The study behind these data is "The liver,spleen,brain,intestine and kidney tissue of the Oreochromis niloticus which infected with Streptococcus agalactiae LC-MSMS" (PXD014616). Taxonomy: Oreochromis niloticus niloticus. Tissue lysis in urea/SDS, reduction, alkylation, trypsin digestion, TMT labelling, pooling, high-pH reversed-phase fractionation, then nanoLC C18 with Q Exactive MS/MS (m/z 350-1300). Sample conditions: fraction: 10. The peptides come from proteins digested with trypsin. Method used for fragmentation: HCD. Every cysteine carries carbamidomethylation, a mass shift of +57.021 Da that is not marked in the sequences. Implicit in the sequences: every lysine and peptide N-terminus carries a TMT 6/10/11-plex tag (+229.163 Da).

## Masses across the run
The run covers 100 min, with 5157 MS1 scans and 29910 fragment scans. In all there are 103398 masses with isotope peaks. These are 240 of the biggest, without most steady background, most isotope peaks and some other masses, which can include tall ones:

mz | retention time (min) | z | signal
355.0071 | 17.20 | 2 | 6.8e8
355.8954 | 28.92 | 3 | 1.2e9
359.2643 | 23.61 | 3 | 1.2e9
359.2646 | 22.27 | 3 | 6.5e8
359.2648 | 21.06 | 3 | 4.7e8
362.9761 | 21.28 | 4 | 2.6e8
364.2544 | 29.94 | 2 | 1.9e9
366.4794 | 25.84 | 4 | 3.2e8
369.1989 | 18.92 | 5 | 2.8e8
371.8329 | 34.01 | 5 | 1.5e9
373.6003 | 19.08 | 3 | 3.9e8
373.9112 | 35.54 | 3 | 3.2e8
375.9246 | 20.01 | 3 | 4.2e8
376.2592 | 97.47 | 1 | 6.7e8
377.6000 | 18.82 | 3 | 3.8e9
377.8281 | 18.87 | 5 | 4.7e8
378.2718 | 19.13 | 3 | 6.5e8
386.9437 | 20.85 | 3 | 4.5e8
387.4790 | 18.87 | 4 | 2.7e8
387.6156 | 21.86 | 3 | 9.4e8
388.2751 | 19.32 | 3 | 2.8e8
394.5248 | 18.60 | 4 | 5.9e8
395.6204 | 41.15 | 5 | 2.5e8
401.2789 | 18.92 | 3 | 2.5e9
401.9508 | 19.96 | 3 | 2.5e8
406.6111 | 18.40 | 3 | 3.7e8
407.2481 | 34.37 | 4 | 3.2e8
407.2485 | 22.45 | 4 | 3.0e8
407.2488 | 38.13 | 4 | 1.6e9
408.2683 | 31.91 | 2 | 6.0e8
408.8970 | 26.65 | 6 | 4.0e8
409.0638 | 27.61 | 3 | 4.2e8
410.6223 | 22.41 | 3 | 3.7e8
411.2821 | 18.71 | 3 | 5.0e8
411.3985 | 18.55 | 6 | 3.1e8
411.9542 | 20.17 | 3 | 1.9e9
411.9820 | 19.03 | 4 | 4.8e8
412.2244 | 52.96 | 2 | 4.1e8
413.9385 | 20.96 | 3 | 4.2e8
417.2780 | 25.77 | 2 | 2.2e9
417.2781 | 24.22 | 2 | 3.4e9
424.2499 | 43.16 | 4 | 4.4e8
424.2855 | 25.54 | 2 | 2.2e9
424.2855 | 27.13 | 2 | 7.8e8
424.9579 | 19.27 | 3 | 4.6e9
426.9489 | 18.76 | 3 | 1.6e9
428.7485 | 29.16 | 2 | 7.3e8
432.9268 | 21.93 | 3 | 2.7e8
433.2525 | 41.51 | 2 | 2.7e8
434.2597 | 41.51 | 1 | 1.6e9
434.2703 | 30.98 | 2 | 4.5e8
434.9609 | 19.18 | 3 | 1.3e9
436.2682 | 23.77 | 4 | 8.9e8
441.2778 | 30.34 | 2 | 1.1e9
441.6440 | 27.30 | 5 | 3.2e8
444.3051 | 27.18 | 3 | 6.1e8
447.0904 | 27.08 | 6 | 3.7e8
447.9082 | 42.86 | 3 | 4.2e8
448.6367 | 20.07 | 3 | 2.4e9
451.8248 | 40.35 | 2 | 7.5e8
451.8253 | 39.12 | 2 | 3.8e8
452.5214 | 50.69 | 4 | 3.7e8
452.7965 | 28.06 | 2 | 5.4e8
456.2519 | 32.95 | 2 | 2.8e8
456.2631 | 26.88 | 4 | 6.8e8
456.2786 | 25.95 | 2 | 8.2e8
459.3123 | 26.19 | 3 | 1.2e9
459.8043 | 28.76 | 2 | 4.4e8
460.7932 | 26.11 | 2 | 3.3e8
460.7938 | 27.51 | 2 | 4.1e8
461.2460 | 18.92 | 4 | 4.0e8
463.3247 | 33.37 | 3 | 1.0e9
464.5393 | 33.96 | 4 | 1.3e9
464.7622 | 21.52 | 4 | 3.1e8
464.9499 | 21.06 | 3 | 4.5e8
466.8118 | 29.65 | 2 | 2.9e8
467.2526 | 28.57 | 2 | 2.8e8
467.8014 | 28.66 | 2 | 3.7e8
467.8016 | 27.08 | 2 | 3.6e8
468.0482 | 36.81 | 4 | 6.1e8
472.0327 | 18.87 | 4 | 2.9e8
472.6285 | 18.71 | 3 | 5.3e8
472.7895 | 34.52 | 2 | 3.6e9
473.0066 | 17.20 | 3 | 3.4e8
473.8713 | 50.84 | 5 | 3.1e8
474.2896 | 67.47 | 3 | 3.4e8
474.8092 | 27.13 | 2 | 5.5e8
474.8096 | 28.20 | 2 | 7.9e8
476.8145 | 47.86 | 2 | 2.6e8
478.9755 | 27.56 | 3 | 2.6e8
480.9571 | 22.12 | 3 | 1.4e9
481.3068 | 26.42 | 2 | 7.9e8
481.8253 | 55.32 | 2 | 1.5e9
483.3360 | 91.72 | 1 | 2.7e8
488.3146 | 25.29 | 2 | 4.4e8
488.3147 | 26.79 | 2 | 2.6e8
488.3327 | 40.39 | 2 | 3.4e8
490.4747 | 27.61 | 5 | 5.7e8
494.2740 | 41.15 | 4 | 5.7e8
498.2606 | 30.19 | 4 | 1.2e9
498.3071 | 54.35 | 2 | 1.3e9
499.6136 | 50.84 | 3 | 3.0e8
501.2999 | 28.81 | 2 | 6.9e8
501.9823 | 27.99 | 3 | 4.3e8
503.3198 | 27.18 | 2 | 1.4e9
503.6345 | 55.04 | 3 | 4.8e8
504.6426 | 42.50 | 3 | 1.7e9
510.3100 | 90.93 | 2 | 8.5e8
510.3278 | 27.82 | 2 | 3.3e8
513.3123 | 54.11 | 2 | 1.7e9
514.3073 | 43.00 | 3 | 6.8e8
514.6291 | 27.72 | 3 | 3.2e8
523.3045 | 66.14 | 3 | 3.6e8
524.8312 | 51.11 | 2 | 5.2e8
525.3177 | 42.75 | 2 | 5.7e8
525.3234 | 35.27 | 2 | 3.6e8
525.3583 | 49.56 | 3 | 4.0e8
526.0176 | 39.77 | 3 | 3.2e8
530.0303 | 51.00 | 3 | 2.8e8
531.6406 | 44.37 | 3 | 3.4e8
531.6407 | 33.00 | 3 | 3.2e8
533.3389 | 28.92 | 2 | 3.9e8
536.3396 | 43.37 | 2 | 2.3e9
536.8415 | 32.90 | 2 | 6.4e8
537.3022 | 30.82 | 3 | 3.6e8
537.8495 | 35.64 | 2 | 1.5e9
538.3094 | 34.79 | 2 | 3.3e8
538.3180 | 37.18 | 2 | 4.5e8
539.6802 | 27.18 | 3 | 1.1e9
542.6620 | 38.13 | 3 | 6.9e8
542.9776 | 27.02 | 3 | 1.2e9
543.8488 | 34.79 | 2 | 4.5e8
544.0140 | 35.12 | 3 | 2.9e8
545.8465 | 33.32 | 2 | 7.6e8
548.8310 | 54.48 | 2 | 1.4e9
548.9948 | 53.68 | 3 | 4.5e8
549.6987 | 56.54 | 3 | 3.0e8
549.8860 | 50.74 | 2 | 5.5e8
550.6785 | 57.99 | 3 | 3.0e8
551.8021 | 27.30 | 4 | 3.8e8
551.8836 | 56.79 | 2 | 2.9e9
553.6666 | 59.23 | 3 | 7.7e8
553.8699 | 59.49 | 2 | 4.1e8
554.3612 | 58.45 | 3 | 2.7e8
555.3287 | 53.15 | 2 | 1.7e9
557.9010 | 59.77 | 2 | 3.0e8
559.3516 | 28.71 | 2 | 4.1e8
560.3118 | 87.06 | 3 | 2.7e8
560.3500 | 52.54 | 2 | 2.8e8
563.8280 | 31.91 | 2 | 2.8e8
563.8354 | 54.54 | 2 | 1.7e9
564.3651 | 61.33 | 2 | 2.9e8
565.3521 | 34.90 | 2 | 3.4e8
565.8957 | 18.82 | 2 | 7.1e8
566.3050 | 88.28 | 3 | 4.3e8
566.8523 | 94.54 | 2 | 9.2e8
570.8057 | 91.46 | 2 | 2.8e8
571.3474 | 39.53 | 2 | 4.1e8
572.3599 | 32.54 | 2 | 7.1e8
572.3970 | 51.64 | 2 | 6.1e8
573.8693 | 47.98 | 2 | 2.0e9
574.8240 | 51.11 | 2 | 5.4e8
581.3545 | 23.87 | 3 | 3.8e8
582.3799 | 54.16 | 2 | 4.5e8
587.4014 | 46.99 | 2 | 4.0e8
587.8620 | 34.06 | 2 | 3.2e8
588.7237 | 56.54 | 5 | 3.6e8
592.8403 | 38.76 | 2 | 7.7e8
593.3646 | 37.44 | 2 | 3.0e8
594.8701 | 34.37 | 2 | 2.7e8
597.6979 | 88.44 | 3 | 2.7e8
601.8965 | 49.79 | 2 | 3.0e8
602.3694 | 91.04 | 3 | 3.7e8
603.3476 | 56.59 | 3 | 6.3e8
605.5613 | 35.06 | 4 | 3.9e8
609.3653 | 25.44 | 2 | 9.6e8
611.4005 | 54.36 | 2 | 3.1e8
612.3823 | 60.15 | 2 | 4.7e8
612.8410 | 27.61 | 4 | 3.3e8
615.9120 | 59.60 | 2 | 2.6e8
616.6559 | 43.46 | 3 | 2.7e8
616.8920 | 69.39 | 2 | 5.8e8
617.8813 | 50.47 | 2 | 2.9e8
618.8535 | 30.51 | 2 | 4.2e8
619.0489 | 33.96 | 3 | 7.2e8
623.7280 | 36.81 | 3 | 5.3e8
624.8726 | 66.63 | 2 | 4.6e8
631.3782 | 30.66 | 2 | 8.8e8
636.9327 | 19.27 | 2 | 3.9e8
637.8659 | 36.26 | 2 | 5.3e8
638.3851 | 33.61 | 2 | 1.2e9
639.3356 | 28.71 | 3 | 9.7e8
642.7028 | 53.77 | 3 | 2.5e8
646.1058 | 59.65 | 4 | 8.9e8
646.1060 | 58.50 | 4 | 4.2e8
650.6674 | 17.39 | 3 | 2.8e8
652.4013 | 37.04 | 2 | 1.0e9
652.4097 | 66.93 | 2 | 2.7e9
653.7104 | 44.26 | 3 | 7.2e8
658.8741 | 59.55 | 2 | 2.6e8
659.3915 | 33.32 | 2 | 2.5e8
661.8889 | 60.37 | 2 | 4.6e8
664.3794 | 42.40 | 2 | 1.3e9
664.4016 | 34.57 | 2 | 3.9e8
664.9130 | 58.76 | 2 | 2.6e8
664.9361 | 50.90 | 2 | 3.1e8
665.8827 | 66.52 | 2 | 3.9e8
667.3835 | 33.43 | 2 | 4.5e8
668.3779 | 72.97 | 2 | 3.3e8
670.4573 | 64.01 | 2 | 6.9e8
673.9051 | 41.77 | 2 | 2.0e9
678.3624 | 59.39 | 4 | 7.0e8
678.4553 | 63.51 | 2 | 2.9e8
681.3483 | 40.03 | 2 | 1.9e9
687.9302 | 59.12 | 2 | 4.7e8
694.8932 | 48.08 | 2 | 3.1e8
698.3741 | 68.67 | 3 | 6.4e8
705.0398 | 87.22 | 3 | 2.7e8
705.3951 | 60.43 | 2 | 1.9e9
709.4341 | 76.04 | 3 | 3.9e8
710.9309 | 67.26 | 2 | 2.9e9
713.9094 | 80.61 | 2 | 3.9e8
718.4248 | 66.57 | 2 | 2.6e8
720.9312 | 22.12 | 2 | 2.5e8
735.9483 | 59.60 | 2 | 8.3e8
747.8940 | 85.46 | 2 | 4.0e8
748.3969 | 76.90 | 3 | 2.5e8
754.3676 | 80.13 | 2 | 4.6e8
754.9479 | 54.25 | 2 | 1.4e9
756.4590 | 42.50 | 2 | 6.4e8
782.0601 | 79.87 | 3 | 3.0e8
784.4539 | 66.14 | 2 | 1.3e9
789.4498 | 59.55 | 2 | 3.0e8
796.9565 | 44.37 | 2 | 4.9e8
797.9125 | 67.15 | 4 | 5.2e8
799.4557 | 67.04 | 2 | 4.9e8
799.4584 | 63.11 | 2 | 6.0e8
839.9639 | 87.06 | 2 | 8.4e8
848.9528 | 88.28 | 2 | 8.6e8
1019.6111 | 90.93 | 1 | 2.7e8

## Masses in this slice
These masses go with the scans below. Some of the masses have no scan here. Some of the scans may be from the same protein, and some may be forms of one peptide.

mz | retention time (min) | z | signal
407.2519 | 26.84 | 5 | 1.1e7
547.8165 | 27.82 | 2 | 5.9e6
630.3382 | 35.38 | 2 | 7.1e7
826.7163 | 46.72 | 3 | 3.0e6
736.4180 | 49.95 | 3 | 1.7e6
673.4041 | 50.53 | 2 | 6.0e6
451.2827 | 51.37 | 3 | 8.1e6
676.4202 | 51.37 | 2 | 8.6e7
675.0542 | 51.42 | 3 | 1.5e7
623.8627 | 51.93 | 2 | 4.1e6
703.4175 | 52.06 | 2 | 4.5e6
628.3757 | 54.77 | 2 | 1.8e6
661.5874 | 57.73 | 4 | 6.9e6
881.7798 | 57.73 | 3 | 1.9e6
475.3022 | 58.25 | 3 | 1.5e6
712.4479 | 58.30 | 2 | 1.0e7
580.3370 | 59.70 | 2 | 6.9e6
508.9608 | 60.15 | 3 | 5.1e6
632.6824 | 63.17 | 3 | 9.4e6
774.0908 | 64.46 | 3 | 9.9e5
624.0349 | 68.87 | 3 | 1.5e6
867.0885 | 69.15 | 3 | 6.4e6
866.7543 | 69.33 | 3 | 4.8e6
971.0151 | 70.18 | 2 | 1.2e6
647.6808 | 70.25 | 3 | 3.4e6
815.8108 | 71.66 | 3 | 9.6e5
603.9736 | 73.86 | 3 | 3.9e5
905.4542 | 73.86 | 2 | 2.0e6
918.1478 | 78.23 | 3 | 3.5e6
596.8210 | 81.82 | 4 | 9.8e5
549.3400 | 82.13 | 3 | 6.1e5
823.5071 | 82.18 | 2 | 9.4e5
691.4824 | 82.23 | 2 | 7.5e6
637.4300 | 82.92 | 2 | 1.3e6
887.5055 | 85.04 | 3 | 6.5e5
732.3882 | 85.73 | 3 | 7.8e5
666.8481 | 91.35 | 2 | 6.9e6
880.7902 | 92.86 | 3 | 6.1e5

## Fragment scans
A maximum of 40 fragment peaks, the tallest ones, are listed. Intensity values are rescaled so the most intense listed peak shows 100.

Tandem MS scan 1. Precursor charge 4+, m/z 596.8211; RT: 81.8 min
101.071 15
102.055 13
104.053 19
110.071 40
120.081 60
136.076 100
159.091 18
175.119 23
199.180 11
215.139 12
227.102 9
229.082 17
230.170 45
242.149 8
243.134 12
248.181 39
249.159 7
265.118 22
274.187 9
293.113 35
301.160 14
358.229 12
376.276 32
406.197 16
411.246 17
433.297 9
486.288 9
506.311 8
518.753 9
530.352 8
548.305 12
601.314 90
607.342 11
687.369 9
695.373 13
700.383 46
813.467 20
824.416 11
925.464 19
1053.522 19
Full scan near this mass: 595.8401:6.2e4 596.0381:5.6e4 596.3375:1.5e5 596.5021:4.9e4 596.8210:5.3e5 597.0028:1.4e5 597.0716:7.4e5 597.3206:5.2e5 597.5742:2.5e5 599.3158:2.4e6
Hits:
#1 QQDVIYELIQTEFHHVR, firm
Source protein: Rho/Rac guanine nucleotide exchange factor 2 (ARHGEF2, I3IYQ6)
Peak labels: 175.119: y1, 274.187: y2, 411.246: y3, 548.305: y4, 695.373: y5, 824.416: y6, 925.464: y7, 1053.522: y8, 358.229: b1, 486.288: b2, 601.314: b3, 700.383: b4, 813.467: b5, 518.753: y8-NH3++, 215.139: EL-CO internal, 242.149: IQ internal, 243.134: EL internal, 265.118: YE-CO internal, 293.113: YE internal, 406.197: IYE internal, 101.071: immonium Q, 102.055: immonium E, 110.071: immonium H, 120.081: immonium F, 136.076: immonium Y, 230.170: cleaved tag

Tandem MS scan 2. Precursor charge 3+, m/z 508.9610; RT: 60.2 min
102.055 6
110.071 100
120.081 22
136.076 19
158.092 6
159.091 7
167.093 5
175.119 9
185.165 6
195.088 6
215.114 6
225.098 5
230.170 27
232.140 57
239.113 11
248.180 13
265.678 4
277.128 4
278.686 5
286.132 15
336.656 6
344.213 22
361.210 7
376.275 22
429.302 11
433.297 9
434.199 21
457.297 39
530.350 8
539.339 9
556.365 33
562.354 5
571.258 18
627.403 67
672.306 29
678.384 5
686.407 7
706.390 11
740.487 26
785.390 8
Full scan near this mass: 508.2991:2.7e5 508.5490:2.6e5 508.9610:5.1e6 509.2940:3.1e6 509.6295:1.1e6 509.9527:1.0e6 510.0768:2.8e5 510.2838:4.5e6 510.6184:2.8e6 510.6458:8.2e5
Hits:
#1 NIVALITHSDGR, firm
Source protein: AAA+ ATPase domain-containing protein (LOC100694470, A0A669DVF0)
Peak labels: 175.119: y1, 232.140: y2, 434.199: y4, 571.258: y5, 286.132: y5++, 672.306: y6, 336.656: y6++, 785.390: y7, 344.213: b1, 457.297: b2, 556.365: b3, 627.403: b4, 740.487: b5, 158.092: y1-NH3, 215.114: y2-NH3, 277.128: y5-H2O++, 539.339: b3-NH3, 429.302: a2, 225.098: HS internal, 239.113: TH internal, 110.071: immonium H, 230.170: cleaved tag

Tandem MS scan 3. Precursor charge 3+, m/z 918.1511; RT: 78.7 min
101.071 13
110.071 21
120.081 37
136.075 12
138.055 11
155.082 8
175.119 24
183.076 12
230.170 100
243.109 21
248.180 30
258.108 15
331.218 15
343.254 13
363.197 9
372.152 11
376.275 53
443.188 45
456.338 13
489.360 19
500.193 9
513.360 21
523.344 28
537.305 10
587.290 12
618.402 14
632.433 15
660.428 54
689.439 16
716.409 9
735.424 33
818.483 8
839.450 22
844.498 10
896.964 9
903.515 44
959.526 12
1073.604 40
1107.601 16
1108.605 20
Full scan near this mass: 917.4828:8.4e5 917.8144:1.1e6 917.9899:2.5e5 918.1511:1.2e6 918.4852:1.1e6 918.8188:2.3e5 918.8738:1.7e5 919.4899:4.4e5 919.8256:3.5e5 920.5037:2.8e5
Hits:
#1 TLTALDDDKWVCQLAAESTR isolated at M+1, good
Source protein: Maestro heat-like repeat family member 1 (mroh1, I3JJU5)
Peak labels: 175.119: y1, 363.197: y3, 839.450: y12++, 896.964: y13++, 331.218: b1, 844.498: b6, 959.526: b7, 716.409: b9++, 101.071: immonium Q, 230.170: cleaved tag

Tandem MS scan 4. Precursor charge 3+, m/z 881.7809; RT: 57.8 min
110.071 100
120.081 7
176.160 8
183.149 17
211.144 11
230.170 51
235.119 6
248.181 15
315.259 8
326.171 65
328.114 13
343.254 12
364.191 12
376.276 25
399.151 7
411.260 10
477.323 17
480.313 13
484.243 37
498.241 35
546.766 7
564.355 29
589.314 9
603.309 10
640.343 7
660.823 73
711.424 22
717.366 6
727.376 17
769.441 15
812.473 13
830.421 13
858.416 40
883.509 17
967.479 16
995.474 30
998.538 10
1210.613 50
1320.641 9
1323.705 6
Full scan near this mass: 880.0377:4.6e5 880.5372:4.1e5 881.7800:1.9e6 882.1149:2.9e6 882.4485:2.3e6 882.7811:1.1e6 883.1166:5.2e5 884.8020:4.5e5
Hits:
#1 LHCSMHPLDIPDDATFSTK, firm
Source protein: Ependymin-1 (epd, I3J9F5)
Peak labels: 376.276: y1, 477.323: y2, 564.355: y3, 711.424: y4, 812.473: y5, 883.509: y6, 998.538: y7, 1210.613: y9, 1323.705: y10, 343.254: b1, 480.313: b2, 640.343: b3, 727.376: b4, 364.191: b4++, 858.416: b5, 995.474: b6, 498.241: b6++, 546.766: b7++, 603.309: b8++, 1320.641: b9, 660.823: b9++, 717.366: b10++, 315.259: a1, 830.421: a5, 967.479: a6, 183.149: PL-CO internal, 211.144: PL internal, 235.119: HP internal, 326.171: PLD internal, 328.114: PDD internal, 399.151: PDDA internal, 110.071: immonium H, 120.081: immonium F, 230.170: cleaved tag

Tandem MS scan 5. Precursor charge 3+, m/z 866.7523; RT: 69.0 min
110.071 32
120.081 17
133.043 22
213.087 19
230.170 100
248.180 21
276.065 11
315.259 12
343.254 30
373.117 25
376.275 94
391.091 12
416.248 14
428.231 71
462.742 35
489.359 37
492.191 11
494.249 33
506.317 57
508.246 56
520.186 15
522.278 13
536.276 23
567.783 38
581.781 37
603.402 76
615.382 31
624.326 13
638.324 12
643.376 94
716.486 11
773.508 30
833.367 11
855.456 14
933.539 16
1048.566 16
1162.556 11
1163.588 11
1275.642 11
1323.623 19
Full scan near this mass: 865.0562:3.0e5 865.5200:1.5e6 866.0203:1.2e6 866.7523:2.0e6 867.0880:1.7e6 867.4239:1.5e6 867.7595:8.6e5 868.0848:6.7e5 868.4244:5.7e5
Hits:
#1 LYHPDCFICDDCGINLK, firm
Source protein: PDZ and LIM domain protein 4 (PDLIM4, I3JNT6)
Peak labels: 376.275: y1, 489.359: y2, 603.402: y3, 716.486: y4, 773.508: y5, 933.539: y6, 1048.566: y7, 1163.588: y8, 1323.623: y9, 343.254: b1, 506.317: b2, 643.376: b3, 855.456: b5, 428.231: b5++, 508.246: b6++, 1162.556: b7, 581.781: b7++, 1275.642: b8, 638.324: b8++, 833.367: b11++, 315.259: a1, 615.382: a3, 213.087: PD internal, 276.065: DC internal, 373.117: PDC internal, 391.091: CDD internal, 520.186: PDCF internal, 110.071: immonium H, 120.081: immonium F, 133.043: immonium C(cam), 230.170: cleaved tag

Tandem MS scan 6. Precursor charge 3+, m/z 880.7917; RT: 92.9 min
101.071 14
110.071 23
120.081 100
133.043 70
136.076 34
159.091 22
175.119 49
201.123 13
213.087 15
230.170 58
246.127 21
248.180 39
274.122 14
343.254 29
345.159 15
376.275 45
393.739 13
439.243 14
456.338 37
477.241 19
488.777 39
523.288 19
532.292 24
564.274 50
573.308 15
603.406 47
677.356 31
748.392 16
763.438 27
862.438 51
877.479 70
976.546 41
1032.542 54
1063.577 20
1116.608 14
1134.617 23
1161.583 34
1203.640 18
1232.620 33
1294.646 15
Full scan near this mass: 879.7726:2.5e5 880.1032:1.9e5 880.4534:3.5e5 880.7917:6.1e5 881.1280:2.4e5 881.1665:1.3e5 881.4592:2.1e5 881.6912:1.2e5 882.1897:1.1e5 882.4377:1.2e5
Hits:
#1 LLFCNVSACLAEGINALSSNTR isolated at M+1, firm
Source protein: N-acylneuraminate cytidylyltransferase (CMAS, A0A669ETG8)
Peak labels: 175.119: y1, 477.241: y4, 564.274: y5, 677.356: y6, 748.392: y7, 862.438: y8, 1032.542: y10, 1161.583: y11, 1232.620: y12, 343.254: b1, 456.338: b2, 603.406: b3, 763.438: b4, 877.479: b5, 976.546: b6, 1063.577: b7, 1134.617: b8, 1294.646: b9, 1116.608: b8-H2O, 201.123: LS internal, 246.127: CL-CO internal, 274.122: CL internal, 345.159: ACL internal, 120.081: immonium F, 133.043: immonium C(cam), 230.170: cleaved tag

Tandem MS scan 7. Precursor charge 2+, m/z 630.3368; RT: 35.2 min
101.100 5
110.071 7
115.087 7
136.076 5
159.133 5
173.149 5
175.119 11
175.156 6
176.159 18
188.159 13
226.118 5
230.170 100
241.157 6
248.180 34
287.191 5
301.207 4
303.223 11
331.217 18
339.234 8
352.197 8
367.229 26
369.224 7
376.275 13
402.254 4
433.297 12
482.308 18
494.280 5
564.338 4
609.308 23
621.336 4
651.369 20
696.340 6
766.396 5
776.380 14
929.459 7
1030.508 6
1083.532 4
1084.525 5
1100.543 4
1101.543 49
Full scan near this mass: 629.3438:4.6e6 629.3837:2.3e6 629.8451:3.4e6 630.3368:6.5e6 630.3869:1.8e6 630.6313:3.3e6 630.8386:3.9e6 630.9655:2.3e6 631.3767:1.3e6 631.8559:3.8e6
Hits:
#1 TYDSMGK, firm
Source protein: Ependymin-1 (epd, I3J9F5)
Peak labels: 376.275: y1, 433.297: y2, 564.338: y3, 651.369: y4, 766.396: y5, 929.459: y6, 331.217: b1, 494.280: b2, 609.308: b3, 696.340: b4, 303.223: a1, 621.336: precursor-H2O++, 136.076: immonium Y, 230.170: cleaved tag

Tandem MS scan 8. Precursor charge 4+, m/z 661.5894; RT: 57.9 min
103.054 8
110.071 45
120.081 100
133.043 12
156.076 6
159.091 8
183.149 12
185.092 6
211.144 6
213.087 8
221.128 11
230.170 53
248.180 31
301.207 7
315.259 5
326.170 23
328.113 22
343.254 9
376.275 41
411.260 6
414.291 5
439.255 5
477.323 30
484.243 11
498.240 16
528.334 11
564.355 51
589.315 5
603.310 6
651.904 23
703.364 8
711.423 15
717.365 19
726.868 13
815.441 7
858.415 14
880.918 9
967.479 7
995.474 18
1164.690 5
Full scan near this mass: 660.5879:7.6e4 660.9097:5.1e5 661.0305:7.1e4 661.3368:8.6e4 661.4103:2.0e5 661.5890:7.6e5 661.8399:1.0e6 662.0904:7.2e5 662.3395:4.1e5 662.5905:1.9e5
Same neutral mass as scan 4, in a different charge state and at about the same time. The peaks in common include scan 4's b6, b6++, b8++, b10++, y1, y2, y3 and y4.
Hits:
#1 LHCSMHPLDIPDDATFSTK, firm
Source protein: Ependymin-1 (epd, I3J9F5)
Peak labels: 376.275: y1, 477.323: y2, 564.355: y3, 711.423: y4, 343.254: b1, 858.415: b5, 995.474: b6, 498.240: b6++, 603.310: b8++, 717.365: b10++, 880.918: b13++, 315.259: a1, 967.479: a6, 183.149: PL-CO internal, 185.092: PD-CO internal, 211.144: PL internal, 213.087: PD internal, 326.170: PLD internal, 328.113: PDD internal, 439.255: PLDI internal, 110.071: immonium H, 120.081: immonium F, 133.043: immonium C(cam), 230.170: cleaved tag

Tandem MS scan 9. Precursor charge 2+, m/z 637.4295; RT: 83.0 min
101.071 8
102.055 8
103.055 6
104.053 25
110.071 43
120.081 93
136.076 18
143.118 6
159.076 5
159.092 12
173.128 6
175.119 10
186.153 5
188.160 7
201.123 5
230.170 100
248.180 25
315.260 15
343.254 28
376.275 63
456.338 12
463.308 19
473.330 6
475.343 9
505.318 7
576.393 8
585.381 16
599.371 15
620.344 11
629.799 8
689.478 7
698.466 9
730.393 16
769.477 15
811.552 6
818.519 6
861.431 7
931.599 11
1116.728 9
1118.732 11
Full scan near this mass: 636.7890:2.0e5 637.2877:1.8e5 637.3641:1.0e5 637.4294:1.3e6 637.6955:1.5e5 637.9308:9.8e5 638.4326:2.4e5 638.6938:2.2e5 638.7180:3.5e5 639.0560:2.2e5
Hits:
#1 LLELLSK, good
#2 ILELLSK, speculative
Source protein: Maestro heat-like repeat family member 1 (mroh1, I3JJU5)
Peak labels under the best match: 376.275: y1, 463.308: y2, 576.393: y3, 689.478: y4, 818.519: y5, 931.599: y6, 343.254: b1, 456.338: b2, 585.381: b3, 698.466: b4, 811.552: b5, 315.260: a1, 102.055: immonium E, 230.170: cleaved tag

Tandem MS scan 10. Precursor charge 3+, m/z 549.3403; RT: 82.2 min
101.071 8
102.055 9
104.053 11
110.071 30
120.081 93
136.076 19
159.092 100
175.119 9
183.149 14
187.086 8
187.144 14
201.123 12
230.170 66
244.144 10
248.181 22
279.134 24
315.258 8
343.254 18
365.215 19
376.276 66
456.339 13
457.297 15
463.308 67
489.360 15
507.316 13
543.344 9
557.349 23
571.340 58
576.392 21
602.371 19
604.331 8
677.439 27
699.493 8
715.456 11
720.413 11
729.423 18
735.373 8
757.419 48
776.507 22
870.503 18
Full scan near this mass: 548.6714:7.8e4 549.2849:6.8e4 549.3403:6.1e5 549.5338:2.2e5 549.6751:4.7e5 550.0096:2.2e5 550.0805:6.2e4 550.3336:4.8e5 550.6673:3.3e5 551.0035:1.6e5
Hits:
#1 INNWIVTLSK, firm
Source protein: Upstream transcription factor 2, c-fos interacting (USF2, A0A669DYT0)
Peak labels: 376.276: y1, 463.308: y2, 576.392: y3, 677.439: y4, 776.507: y5, 343.254: b1, 457.297: b2, 571.340: b3, 757.419: b4, 870.503: b5, 315.258: a1, 729.423: a4, 201.123: VT internal, 159.092: immonium W, 230.170: cleaved tag

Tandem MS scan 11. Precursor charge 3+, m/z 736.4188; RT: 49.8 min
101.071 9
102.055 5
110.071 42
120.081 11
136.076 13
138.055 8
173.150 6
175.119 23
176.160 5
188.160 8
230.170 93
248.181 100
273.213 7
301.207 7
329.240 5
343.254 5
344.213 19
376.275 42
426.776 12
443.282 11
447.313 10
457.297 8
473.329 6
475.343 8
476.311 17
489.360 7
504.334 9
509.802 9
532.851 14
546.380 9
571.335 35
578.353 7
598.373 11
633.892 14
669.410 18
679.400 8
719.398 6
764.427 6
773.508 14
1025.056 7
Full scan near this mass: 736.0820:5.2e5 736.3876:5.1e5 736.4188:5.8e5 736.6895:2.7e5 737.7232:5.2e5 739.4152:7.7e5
Hits:
#1 VKNPEDLSADTMAK isolated at M+1, good
Source protein: Protein phosphatase methylesterase 1 (PPME1, A0A669B581)
Peak labels: 376.275: y1, 447.313: y2, 578.353: y3, 679.400: y4, 329.240: b1, 571.335: b6++, 764.427: b10++, 102.055: immonium E, 230.170: cleaved tag

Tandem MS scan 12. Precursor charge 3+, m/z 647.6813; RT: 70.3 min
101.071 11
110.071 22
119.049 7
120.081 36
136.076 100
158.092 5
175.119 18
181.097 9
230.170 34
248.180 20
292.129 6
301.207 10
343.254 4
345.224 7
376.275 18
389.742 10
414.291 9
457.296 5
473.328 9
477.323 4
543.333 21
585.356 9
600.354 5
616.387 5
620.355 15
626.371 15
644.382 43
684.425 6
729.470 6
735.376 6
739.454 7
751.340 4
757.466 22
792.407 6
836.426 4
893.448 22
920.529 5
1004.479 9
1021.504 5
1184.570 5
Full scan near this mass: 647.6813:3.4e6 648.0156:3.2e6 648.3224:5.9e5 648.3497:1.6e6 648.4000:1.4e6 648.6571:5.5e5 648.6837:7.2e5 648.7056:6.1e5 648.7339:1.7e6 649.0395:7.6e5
Hits:
#1 AIETIYQGTDFQGIR, firm
Source protein: Disintegrin and metalloproteinase domain-containing protein 10 (adam10a, A0A669EAS2)
Peak labels: 175.119: y1, 345.224: y3, 620.355: y5, 735.376: y6, 836.426: y7, 893.448: y8, 1021.504: y9, 1184.570: y10, 301.207: b1, 414.291: b2, 543.333: b3, 644.382: b4, 757.466: b5, 920.529: b6, 158.092: y1-NH3, 1004.479: y9-NH3, 626.371: b4-H2O, 739.454: b5-H2O, 616.387: a4, 729.470: a5, 292.129: YQ internal, 101.071: immonium Q, 120.081: immonium F, 136.076: immonium Y, 230.170: cleaved tag

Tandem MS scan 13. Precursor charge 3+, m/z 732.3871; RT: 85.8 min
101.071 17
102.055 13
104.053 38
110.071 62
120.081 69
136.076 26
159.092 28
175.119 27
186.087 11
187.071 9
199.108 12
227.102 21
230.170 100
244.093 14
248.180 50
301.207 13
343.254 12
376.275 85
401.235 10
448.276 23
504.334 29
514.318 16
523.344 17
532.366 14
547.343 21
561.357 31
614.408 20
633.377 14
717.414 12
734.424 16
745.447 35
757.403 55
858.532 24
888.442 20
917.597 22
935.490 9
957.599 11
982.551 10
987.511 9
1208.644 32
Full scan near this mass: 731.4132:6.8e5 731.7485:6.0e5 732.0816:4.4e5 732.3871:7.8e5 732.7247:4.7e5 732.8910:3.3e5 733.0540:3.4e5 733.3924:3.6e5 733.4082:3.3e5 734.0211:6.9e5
Hits:
#1 GGGLQDMVPEMLEVVHVR, good
Source protein: Maestro heat-like repeat family member 1 (mroh1, I3JJU5)
Peak labels: 175.119: y1, 982.551: y8, 1208.644: y10, 401.235: b3, 514.318: b4, 757.403: b6, 888.442: b7, 987.511: b8, 101.071: immonium Q, 102.055: immonium E, 104.053: immonium M, 110.071: immonium H, 230.170: cleaved tag

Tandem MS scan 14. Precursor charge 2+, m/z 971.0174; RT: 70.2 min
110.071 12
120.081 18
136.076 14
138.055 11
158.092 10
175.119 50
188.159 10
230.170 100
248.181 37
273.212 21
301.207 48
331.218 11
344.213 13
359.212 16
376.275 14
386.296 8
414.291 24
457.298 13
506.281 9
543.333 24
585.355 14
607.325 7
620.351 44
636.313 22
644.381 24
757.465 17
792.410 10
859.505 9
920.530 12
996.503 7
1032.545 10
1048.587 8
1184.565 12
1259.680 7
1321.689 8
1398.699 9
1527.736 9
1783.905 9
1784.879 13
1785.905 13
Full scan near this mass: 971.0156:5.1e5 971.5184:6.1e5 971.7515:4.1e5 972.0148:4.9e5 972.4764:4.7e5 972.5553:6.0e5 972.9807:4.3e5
Same neutral mass as scan 12, at another charge and at about the same time. Shared peaks include scan 12's b2, b3, b4, b5, b6, y1, y5 and y10.
Hits:
#1 AIETIYQGTDFQGIR, firm
Source protein: Disintegrin and metalloproteinase domain-containing protein 10 (adam10a, A0A669EAS2)
Peak labels: 175.119: y1, 620.351: y5, 1184.565: y10, 1398.699: y12, 1527.736: y13, 301.207: b1, 414.291: b2, 543.333: b3, 644.381: b4, 757.465: b5, 920.530: b6, 1048.587: b7, 1321.689: b10, 158.092: y1-NH3, 273.212: a1, 386.296: a2, 120.081: immonium F, 136.076: immonium Y, 230.170: cleaved tag

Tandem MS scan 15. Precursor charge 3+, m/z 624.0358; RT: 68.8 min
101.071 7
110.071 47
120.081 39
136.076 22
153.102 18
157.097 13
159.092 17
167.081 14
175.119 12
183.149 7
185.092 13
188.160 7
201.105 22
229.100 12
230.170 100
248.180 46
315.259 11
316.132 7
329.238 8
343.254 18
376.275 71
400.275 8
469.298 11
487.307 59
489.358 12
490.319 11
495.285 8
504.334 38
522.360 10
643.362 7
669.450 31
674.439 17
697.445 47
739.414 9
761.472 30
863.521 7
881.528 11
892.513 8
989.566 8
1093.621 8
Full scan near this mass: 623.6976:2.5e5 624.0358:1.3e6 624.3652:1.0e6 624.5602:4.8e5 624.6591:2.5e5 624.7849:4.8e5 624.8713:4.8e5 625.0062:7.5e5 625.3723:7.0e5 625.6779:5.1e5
Hits:
#1 LGSPIPSPMSGLQK, firm
Source protein: PDZ and LIM domain protein 4 (PDLIM4, I3JNT6)
Peak labels: 376.275: y1, 504.334: y2, 674.439: y4, 761.472: y5, 892.513: y6, 989.566: y7, 495.285: y7++, 343.254: b1, 400.275: b2, 487.307: b3, 697.445: b5, 881.528: b7, 469.298: b3-H2O, 863.521: b7-H2O, 315.259: a1, 669.450: a5, 157.097: SP-CO internal, 167.081: SP-H2O internal, 185.092: SP internal, 201.105: PM-CO internal, 229.100: PM internal, 316.132: SPM internal, 101.071: immonium Q, 230.170: cleaved tag

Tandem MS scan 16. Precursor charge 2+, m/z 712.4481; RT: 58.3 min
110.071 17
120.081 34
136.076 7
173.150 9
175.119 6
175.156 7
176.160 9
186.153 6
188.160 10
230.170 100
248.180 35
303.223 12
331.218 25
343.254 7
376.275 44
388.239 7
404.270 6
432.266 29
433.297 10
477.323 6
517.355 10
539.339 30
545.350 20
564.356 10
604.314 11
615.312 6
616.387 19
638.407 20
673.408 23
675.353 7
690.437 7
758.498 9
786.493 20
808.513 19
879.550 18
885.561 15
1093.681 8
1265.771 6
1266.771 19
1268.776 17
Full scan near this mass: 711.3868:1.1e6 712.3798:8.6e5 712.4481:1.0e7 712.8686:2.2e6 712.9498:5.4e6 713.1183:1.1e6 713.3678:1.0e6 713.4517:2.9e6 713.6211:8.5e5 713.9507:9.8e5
Hits:
#1 TTIAGIVYK, firm
Source protein: Proteasome subunit beta (PSMB10, I3K0G8)
Peak labels: 376.275: y1, 539.339: y2, 638.407: y3, 808.513: y5, 879.550: y6, 1093.681: y8, 331.218: b1, 432.266: b2, 545.350: b3, 616.387: b4, 673.408: b5, 786.493: b6, 885.561: b7, 303.223: a1, 404.270: a2, 517.355: a3, 758.498: a6, 136.076: immonium Y, 230.170: cleaved tag

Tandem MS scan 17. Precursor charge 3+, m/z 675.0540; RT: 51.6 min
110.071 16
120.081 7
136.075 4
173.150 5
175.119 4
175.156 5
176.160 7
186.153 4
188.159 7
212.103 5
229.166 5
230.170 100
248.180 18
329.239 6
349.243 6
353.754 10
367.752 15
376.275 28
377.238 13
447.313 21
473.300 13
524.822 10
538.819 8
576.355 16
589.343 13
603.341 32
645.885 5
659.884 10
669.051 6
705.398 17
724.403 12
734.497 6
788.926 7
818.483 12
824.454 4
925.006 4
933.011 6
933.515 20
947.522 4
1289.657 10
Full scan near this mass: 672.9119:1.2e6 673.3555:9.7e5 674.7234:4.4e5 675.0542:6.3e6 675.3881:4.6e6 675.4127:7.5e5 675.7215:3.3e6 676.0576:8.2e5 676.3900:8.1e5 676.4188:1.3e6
Hits:
#1 FKPNMELEEAK, firm
Source protein: Proteasome subunit beta (PSMB10, I3K0G8)
Peak labels: 376.275: y1, 447.313: y2, 576.355: y3, 705.398: y4, 818.483: y5, 947.522: y6, 1289.657: y9, 377.238: b1, 734.497: b2, 367.752: b2++, 473.300: b4++, 538.819: b5++, 603.341: b6++, 659.884: b7++, 724.403: b8++, 788.926: b9++, 349.243: a1, 669.051: precursor-H2O+++, 212.103: PN internal, 120.081: immonium F, 230.170: cleaved tag

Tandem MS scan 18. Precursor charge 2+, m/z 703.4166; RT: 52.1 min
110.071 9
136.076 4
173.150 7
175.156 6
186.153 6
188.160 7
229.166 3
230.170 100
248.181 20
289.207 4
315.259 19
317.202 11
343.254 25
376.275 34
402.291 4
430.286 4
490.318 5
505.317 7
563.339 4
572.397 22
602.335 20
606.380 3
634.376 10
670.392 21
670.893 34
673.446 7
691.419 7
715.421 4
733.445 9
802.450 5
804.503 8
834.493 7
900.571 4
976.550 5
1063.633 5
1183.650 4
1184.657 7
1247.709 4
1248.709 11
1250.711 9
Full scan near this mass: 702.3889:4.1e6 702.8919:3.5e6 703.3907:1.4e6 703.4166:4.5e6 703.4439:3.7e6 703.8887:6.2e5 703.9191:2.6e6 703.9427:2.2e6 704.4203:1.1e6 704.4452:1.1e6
Hits: no confident match

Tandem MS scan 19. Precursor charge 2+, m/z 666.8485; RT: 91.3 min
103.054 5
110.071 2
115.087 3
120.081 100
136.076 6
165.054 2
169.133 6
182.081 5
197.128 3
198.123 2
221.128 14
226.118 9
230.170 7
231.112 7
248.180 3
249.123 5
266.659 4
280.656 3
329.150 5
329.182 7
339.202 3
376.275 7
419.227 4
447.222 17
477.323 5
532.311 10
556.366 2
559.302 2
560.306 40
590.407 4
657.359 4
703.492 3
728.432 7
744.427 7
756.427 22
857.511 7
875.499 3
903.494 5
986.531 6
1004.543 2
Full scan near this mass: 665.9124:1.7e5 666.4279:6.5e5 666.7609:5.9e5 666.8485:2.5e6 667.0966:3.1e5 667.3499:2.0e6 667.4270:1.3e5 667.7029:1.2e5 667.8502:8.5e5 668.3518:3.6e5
Hits:
#1 GCLPVFTFY, firm
Source protein: Ependymin-1 (epd, I3J9F5)
Peak labels: 182.081: y1, 329.150: y2, 447.222: b2, 560.306: b3, 657.359: b4, 756.427: b5, 903.494: b6, 1004.543: b7, 986.531: b7-H2O, 419.227: a2, 532.311: a3, 728.432: a5, 875.499: a6, 169.133: PV-CO internal, 197.128: PV internal, 221.128: FT-CO internal, 231.112: FT-H2O internal, 249.123: FT internal, 120.081: immonium F, 136.076: immonium Y, 230.170: cleaved tag

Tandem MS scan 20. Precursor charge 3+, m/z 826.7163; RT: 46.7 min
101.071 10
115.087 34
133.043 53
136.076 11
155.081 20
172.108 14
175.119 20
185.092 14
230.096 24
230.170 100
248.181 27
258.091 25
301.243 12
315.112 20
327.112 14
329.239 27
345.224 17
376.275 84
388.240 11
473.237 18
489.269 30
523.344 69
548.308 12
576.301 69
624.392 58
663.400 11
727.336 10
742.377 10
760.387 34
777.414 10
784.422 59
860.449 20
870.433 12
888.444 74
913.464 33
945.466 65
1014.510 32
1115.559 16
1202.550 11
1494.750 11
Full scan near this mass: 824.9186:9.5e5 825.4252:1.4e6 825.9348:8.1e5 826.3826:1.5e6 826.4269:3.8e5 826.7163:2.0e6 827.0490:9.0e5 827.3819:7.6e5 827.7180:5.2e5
Hits:
#1 VCSPSQGPCCTTECTFK isolated at M+1, firm
Source protein: Disintegrin and metalloproteinase domain-containing protein 10 (adam10a, A0A669EAS2)
Peak labels: 376.275: y1, 523.344: y2, 624.392: y3, 784.422: y4, 913.464: y5, 1014.510: y6, 1115.559: y7, 329.239: b1, 489.269: b2, 576.301: b3, 760.387: b5, 888.444: b6, 945.466: b7, 1202.550: b9, 742.377: b5-H2O, 870.433: b6-H2O, 301.243: a1, 548.308: a3, 860.449: a6, 155.081: GP internal, 185.092: SP internal, 230.096: PC-CO internal, 258.091: PC internal, 315.112: GPC internal, 101.071: immonium Q, 133.043: immonium C(cam), 230.170: cleaved tag

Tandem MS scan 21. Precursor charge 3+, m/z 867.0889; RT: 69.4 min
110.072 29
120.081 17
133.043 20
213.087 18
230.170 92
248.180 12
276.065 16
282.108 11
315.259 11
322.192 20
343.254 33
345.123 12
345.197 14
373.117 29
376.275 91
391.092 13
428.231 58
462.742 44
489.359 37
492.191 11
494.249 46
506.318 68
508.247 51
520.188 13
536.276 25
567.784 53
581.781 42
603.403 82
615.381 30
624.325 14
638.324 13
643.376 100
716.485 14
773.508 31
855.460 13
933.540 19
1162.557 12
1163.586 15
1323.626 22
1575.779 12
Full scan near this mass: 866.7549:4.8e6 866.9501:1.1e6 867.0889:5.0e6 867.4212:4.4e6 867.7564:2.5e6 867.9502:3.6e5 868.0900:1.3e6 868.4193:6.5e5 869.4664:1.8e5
Hits:
#1 LYHPDCFICDDCGINLK isolated at M+1, firm
Source protein: PDZ and LIM domain protein 4 (PDLIM4, I3JNT6)
Peak labels: 376.275: y1, 489.359: y2, 603.403: y3, 716.485: y4, 773.508: y5, 933.540: y6, 1163.586: y8, 1323.626: y9, 343.254: b1, 506.318: b2, 643.376: b3, 322.192: b3++, 855.460: b5, 428.231: b5++, 508.247: b6++, 1162.557: b7, 581.781: b7++, 638.324: b8++, 315.259: a1, 615.381: a3, 213.087: PD internal, 276.065: DC internal, 373.117: PDC internal, 391.092: CDD internal, 520.188: PDCF internal, 110.072: immonium H, 120.081: immonium F, 133.043: immonium C(cam), 230.170: cleaved tag

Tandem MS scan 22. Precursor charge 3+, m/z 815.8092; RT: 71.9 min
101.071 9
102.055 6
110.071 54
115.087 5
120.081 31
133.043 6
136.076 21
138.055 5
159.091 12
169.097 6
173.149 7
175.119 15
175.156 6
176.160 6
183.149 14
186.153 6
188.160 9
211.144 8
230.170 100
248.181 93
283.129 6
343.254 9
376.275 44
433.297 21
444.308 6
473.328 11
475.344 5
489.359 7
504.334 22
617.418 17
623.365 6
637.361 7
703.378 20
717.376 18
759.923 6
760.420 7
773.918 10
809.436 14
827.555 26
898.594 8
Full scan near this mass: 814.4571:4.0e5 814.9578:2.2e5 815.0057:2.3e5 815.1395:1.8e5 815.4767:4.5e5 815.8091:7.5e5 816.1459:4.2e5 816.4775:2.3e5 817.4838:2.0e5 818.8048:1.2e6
Hits: unknown

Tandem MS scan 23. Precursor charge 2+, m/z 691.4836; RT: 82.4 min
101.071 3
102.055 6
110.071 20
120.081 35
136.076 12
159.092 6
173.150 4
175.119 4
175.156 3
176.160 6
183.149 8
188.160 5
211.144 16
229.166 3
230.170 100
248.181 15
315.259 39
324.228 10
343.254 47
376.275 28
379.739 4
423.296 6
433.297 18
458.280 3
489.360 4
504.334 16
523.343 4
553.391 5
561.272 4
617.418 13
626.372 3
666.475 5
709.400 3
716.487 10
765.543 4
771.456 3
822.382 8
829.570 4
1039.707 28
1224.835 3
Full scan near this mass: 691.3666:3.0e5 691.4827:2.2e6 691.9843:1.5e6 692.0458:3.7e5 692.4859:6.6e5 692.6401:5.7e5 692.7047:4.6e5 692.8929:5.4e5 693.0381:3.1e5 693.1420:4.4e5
Hits:
#1 IIPILQVK, tentative
Source protein: KN motif and ankyrin repeat domains 1b (KANK1, I3JYR8), if the peptide is right
Peak labels: 376.275: y1, 716.487: y4, 829.570: y5, 1039.707: y7, 343.254: b1, 553.391: b3, 666.475: b4, 315.259: a1, 324.228: IPI internal, 101.071: immonium Q, 230.170: cleaved tag

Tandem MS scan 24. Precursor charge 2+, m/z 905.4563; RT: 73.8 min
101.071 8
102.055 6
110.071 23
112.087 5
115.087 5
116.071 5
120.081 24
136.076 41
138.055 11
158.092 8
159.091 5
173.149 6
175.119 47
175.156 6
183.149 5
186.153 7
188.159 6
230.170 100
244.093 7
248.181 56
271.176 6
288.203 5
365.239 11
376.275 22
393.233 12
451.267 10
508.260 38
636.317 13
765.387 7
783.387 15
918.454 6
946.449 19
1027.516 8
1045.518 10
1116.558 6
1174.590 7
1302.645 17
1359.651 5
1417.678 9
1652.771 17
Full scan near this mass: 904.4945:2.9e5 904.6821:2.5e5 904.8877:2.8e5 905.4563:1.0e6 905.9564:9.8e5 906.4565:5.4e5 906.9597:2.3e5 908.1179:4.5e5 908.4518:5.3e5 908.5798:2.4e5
Hits:
#1 YDQFYVANEYLR, firm
Source protein: Fibrinogen-like 2a (FGL2, A0A669D9X0)
Peak labels: 175.119: y1, 288.203: y2, 451.267: y3, 765.387: y6, 1027.516: y8, 1174.590: y9, 1302.645: y10, 1417.678: y11, 393.233: b1, 508.260: b2, 636.317: b3, 783.387: b4, 946.449: b5, 1045.518: b6, 1116.558: b7, 1359.651: b9, 158.092: y1-NH3, 271.176: y2-NH3, 365.239: a1, 918.454: a5, 244.093: DQ internal, 101.071: immonium Q, 102.055: immonium E, 112.087: immonium R-NH3, 120.081: immonium F, 136.076: immonium Y, 230.170: cleaved tag

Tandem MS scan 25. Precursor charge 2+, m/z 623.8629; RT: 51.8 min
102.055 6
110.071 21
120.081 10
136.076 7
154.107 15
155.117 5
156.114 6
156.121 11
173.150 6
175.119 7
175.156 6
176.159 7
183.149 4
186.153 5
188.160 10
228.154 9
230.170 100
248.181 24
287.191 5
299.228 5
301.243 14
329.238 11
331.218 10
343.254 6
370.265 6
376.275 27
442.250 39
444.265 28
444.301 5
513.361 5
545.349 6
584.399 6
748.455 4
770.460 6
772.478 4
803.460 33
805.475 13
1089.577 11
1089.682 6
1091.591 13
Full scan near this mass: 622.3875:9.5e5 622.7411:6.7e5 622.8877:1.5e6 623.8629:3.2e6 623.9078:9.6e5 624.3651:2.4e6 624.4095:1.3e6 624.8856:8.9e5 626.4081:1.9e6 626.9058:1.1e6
Hits: none found

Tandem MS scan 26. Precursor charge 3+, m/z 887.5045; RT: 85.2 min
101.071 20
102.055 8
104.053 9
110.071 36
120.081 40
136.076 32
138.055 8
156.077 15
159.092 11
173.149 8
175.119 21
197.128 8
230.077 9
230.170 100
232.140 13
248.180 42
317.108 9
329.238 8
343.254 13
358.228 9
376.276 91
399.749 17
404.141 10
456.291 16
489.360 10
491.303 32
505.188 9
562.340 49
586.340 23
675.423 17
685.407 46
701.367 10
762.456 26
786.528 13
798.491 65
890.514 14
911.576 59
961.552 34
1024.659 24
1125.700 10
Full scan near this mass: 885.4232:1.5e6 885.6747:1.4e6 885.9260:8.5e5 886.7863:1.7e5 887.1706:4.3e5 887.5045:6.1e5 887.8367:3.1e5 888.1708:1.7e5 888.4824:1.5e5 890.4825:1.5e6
Hits:
#1 QVEVILLTSSNDAVAQSLADK isolated at M+1, firm
Source protein: N-acylneuraminate cytidylyltransferase (CMAS, A0A669ETG8)
Peak labels: 376.276: y1, 491.303: y2, 562.340: y3, 675.423: y4, 762.456: y5, 890.514: y6, 961.552: y7, 358.228: b1, 586.340: b3, 685.407: b4, 798.491: b5, 911.576: b6, 1024.659: b7, 1125.700: b8, 230.077: ND internal, 317.108: SND internal, 404.141: SSND internal, 101.071: immonium Q, 102.055: immonium E, 230.170: cleaved tag

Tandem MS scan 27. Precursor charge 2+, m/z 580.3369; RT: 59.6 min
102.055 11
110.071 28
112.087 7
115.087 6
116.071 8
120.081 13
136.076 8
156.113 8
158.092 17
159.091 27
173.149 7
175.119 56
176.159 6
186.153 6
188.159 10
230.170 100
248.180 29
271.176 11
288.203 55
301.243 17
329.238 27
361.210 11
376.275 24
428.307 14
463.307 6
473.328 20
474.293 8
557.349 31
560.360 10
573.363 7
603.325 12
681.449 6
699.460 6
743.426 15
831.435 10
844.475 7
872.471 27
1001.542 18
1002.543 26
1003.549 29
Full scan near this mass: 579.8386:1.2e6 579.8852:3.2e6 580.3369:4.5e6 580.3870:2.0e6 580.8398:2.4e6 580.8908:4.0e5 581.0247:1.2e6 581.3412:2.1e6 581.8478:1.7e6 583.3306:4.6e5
Hits: not identified

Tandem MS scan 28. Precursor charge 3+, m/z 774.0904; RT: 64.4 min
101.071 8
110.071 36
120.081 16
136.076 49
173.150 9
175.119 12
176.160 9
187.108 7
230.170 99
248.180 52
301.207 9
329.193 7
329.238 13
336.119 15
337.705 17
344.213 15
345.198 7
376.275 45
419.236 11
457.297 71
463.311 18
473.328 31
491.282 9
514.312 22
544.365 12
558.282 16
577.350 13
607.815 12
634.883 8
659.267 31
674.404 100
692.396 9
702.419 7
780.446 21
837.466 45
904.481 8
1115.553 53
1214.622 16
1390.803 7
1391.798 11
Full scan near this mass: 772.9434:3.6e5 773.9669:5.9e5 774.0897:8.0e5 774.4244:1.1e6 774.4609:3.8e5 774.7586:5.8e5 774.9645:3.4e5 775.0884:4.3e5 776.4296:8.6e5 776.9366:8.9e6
Hits:
#1 VQPPEGYDVVAVYPNSK, firm
Source protein: PDZ and LIM domain protein 4 (PDLIM4, I3JNT6)
Peak labels: 376.275: y1, 463.311: y2, 577.350: y3, 674.404: y4, 337.705: y4++, 419.236: y5++, 329.238: b1, 457.297: b2, 780.446: b5, 837.466: b6, 1115.553: b8, 1214.622: b9, 329.193: y4-NH3++, 336.119: GYD internal, 659.267: PPEGYD internal, 101.071: immonium Q, 136.076: immonium Y, 230.170: cleaved tag

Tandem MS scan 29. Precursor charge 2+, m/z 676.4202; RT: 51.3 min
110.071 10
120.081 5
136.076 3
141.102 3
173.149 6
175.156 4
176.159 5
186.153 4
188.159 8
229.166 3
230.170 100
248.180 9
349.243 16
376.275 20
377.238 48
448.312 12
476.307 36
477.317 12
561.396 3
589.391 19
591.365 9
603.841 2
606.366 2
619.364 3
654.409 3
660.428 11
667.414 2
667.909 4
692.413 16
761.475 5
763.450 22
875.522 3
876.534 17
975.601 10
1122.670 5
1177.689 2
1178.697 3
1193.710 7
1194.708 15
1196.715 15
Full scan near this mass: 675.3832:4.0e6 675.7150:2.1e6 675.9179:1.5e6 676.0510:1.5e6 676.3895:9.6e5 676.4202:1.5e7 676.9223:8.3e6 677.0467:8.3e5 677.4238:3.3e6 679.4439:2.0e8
Hits:
#1 FVIATNTK, firm
Source protein: Large ribosomal subunit protein eL6 (RPL6, I3KAE2)
Peak labels: 376.275: y1, 591.365: y3, 692.413: y4, 763.450: y5, 876.534: y6, 975.601: y7, 377.238: b1, 476.307: b2, 589.391: b3, 660.428: b4, 761.475: b5, 875.522: b6, 349.243: a1, 448.312: a2, 561.396: a3, 667.414: precursor-H2O++, 667.909: precursor-NH3++, 120.081: immonium F, 230.170: cleaved tag

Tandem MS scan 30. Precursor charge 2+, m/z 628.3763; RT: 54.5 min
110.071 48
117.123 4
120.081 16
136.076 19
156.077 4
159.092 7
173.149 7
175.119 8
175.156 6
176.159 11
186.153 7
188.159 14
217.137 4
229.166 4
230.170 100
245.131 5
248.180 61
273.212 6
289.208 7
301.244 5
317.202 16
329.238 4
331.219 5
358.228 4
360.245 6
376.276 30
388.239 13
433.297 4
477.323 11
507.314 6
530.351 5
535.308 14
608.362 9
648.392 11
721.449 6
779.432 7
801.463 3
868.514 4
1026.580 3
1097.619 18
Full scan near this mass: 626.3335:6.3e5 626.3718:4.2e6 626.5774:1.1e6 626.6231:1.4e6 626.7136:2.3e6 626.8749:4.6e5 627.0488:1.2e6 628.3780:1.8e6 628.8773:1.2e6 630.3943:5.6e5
Hits:
#1 SAFLMTK, firm
Source protein: Dehydrogenase/reductase (SDR family) member 4 (dhrs4, A0A669E912)
Peak labels: 376.276: y1, 477.323: y2, 608.362: y3, 721.449: y4, 868.514: y5, 317.202: b1, 388.239: b2, 535.308: b3, 648.392: b4, 779.432: b5, 289.208: a1, 360.245: a2, 507.314: a3, 120.081: immonium F, 230.170: cleaved tag

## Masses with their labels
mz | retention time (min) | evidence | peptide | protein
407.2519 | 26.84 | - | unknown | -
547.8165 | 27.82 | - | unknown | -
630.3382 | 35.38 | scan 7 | TYDSMGK | epd
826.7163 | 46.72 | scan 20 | VCSPSQGPCCTTECTFK isolated at M+1 | adam10a
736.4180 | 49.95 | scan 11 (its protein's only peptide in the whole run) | VKNPEDLSADTMAK isolated at M+1 | PPME1 (rests on one peptide)
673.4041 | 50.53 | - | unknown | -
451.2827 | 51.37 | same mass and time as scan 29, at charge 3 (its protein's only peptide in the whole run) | FVIATNTK | RPL6 (rests on one peptide)
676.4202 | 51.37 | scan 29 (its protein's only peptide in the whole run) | FVIATNTK | RPL6 (rests on one peptide)
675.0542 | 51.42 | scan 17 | FKPNMELEEAK | PSMB10
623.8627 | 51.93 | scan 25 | unknown | -
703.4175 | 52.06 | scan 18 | unknown | -
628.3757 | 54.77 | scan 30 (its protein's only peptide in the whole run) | SAFLMTK | dhrs4 (rests on one peptide)
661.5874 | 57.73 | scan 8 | LHCSMHPLDIPDDATFSTK | epd
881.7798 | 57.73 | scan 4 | LHCSMHPLDIPDDATFSTK | epd
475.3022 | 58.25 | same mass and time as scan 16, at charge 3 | TTIAGIVYK | PSMB10
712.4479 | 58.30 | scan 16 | TTIAGIVYK | PSMB10
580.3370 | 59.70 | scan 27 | unknown | -
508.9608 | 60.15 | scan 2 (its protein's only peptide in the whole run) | NIVALITHSDGR | AAA+ ATPase domain-containing protein (A0A669DVF0) (rests on one peptide)
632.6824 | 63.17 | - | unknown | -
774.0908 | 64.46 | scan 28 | VQPPEGYDVVAVYPNSK | PDLIM4
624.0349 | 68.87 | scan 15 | LGSPIPSPMSGLQK | PDLIM4
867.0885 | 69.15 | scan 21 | LYHPDCFICDDCGINLK isolated at M+1 | PDLIM4
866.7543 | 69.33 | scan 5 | LYHPDCFICDDCGINLK | PDLIM4
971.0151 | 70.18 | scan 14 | AIETIYQGTDFQGIR | adam10a
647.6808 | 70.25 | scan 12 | AIETIYQGTDFQGIR | adam10a
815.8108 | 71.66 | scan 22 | unknown | -
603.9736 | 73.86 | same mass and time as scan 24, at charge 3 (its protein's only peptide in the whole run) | YDQFYVANEYLR | FGL2 (rests on one peptide)
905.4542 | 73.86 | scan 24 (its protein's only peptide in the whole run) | YDQFYVANEYLR | FGL2 (rests on one peptide)
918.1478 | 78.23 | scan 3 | TLTALDDDKWVCQLAAESTR isolated at M+1 | mroh1
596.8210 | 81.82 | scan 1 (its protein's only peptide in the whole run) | QQDVIYELIQTEFHHVR | ARHGEF2 (rests on one peptide)
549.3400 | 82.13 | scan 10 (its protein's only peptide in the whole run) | INNWIVTLSK | USF2 (rests on one peptide)
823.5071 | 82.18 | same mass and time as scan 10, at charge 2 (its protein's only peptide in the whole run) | INNWIVTLSK | USF2 (rests on one peptide)
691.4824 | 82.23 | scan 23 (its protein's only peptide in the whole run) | IIPILQVK (only a guess) | KANK1, if the peptide is right (rests on one peptide)
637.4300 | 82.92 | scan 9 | LLELLSK | mroh1
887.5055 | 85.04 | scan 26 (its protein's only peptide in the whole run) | QVEVILLTSSNDAVAQSLADK isolated at M+1 | CMAS (rests on one peptide)
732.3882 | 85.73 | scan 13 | GGGLQDMVPEMLEVVHVR | mroh1
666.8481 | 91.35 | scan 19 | GCLPVFTFY | epd
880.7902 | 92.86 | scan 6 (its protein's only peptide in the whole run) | LLFCNVSACLAEGINALSSNTR isolated at M+1 | CMAS (rests on one peptide)

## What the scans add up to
- Scans 3, 9 and 13: 3 peptides of Maestro heat-like repeat family member 1 (mroh1, I3JJU5). These scans cover residues 607-633 and 1094-1111 of its 1636 residues.
- Scans 4, 7, 8 and 19: 3 peptides of Ependymin-1 (epd, I3J9F5). These scans cover residues 50-56, 100-118 and 154-162 of its 213 residues.
- Scans 5, 15, 21 and 28: 3 peptides of PDZ and LIM domain protein 4 (PDLIM4, I3JNT6). These scans cover residues 272-285, 307-323 and 344-360 of its 364 residues.
- Scans 6 and 26: 2 peptides of N-acylneuraminate cytidylyltransferase (CMAS, A0A669ETG8). These scans cover residues 358-379 and 391-411 of its 507 residues.
- Scans 12, 14 and 20: 2 peptides of Disintegrin and metalloproteinase domain-containing protein 10 (adam10a, A0A669EAS2). These scans cover residues 252-266 and 502-518 of its 772 residues.
- Scans 16 and 17: 2 peptides of Proteasome subunit beta (PSMB10, I3K0G8). These scans cover residues 56-64 and 197-207 of its 289 residues.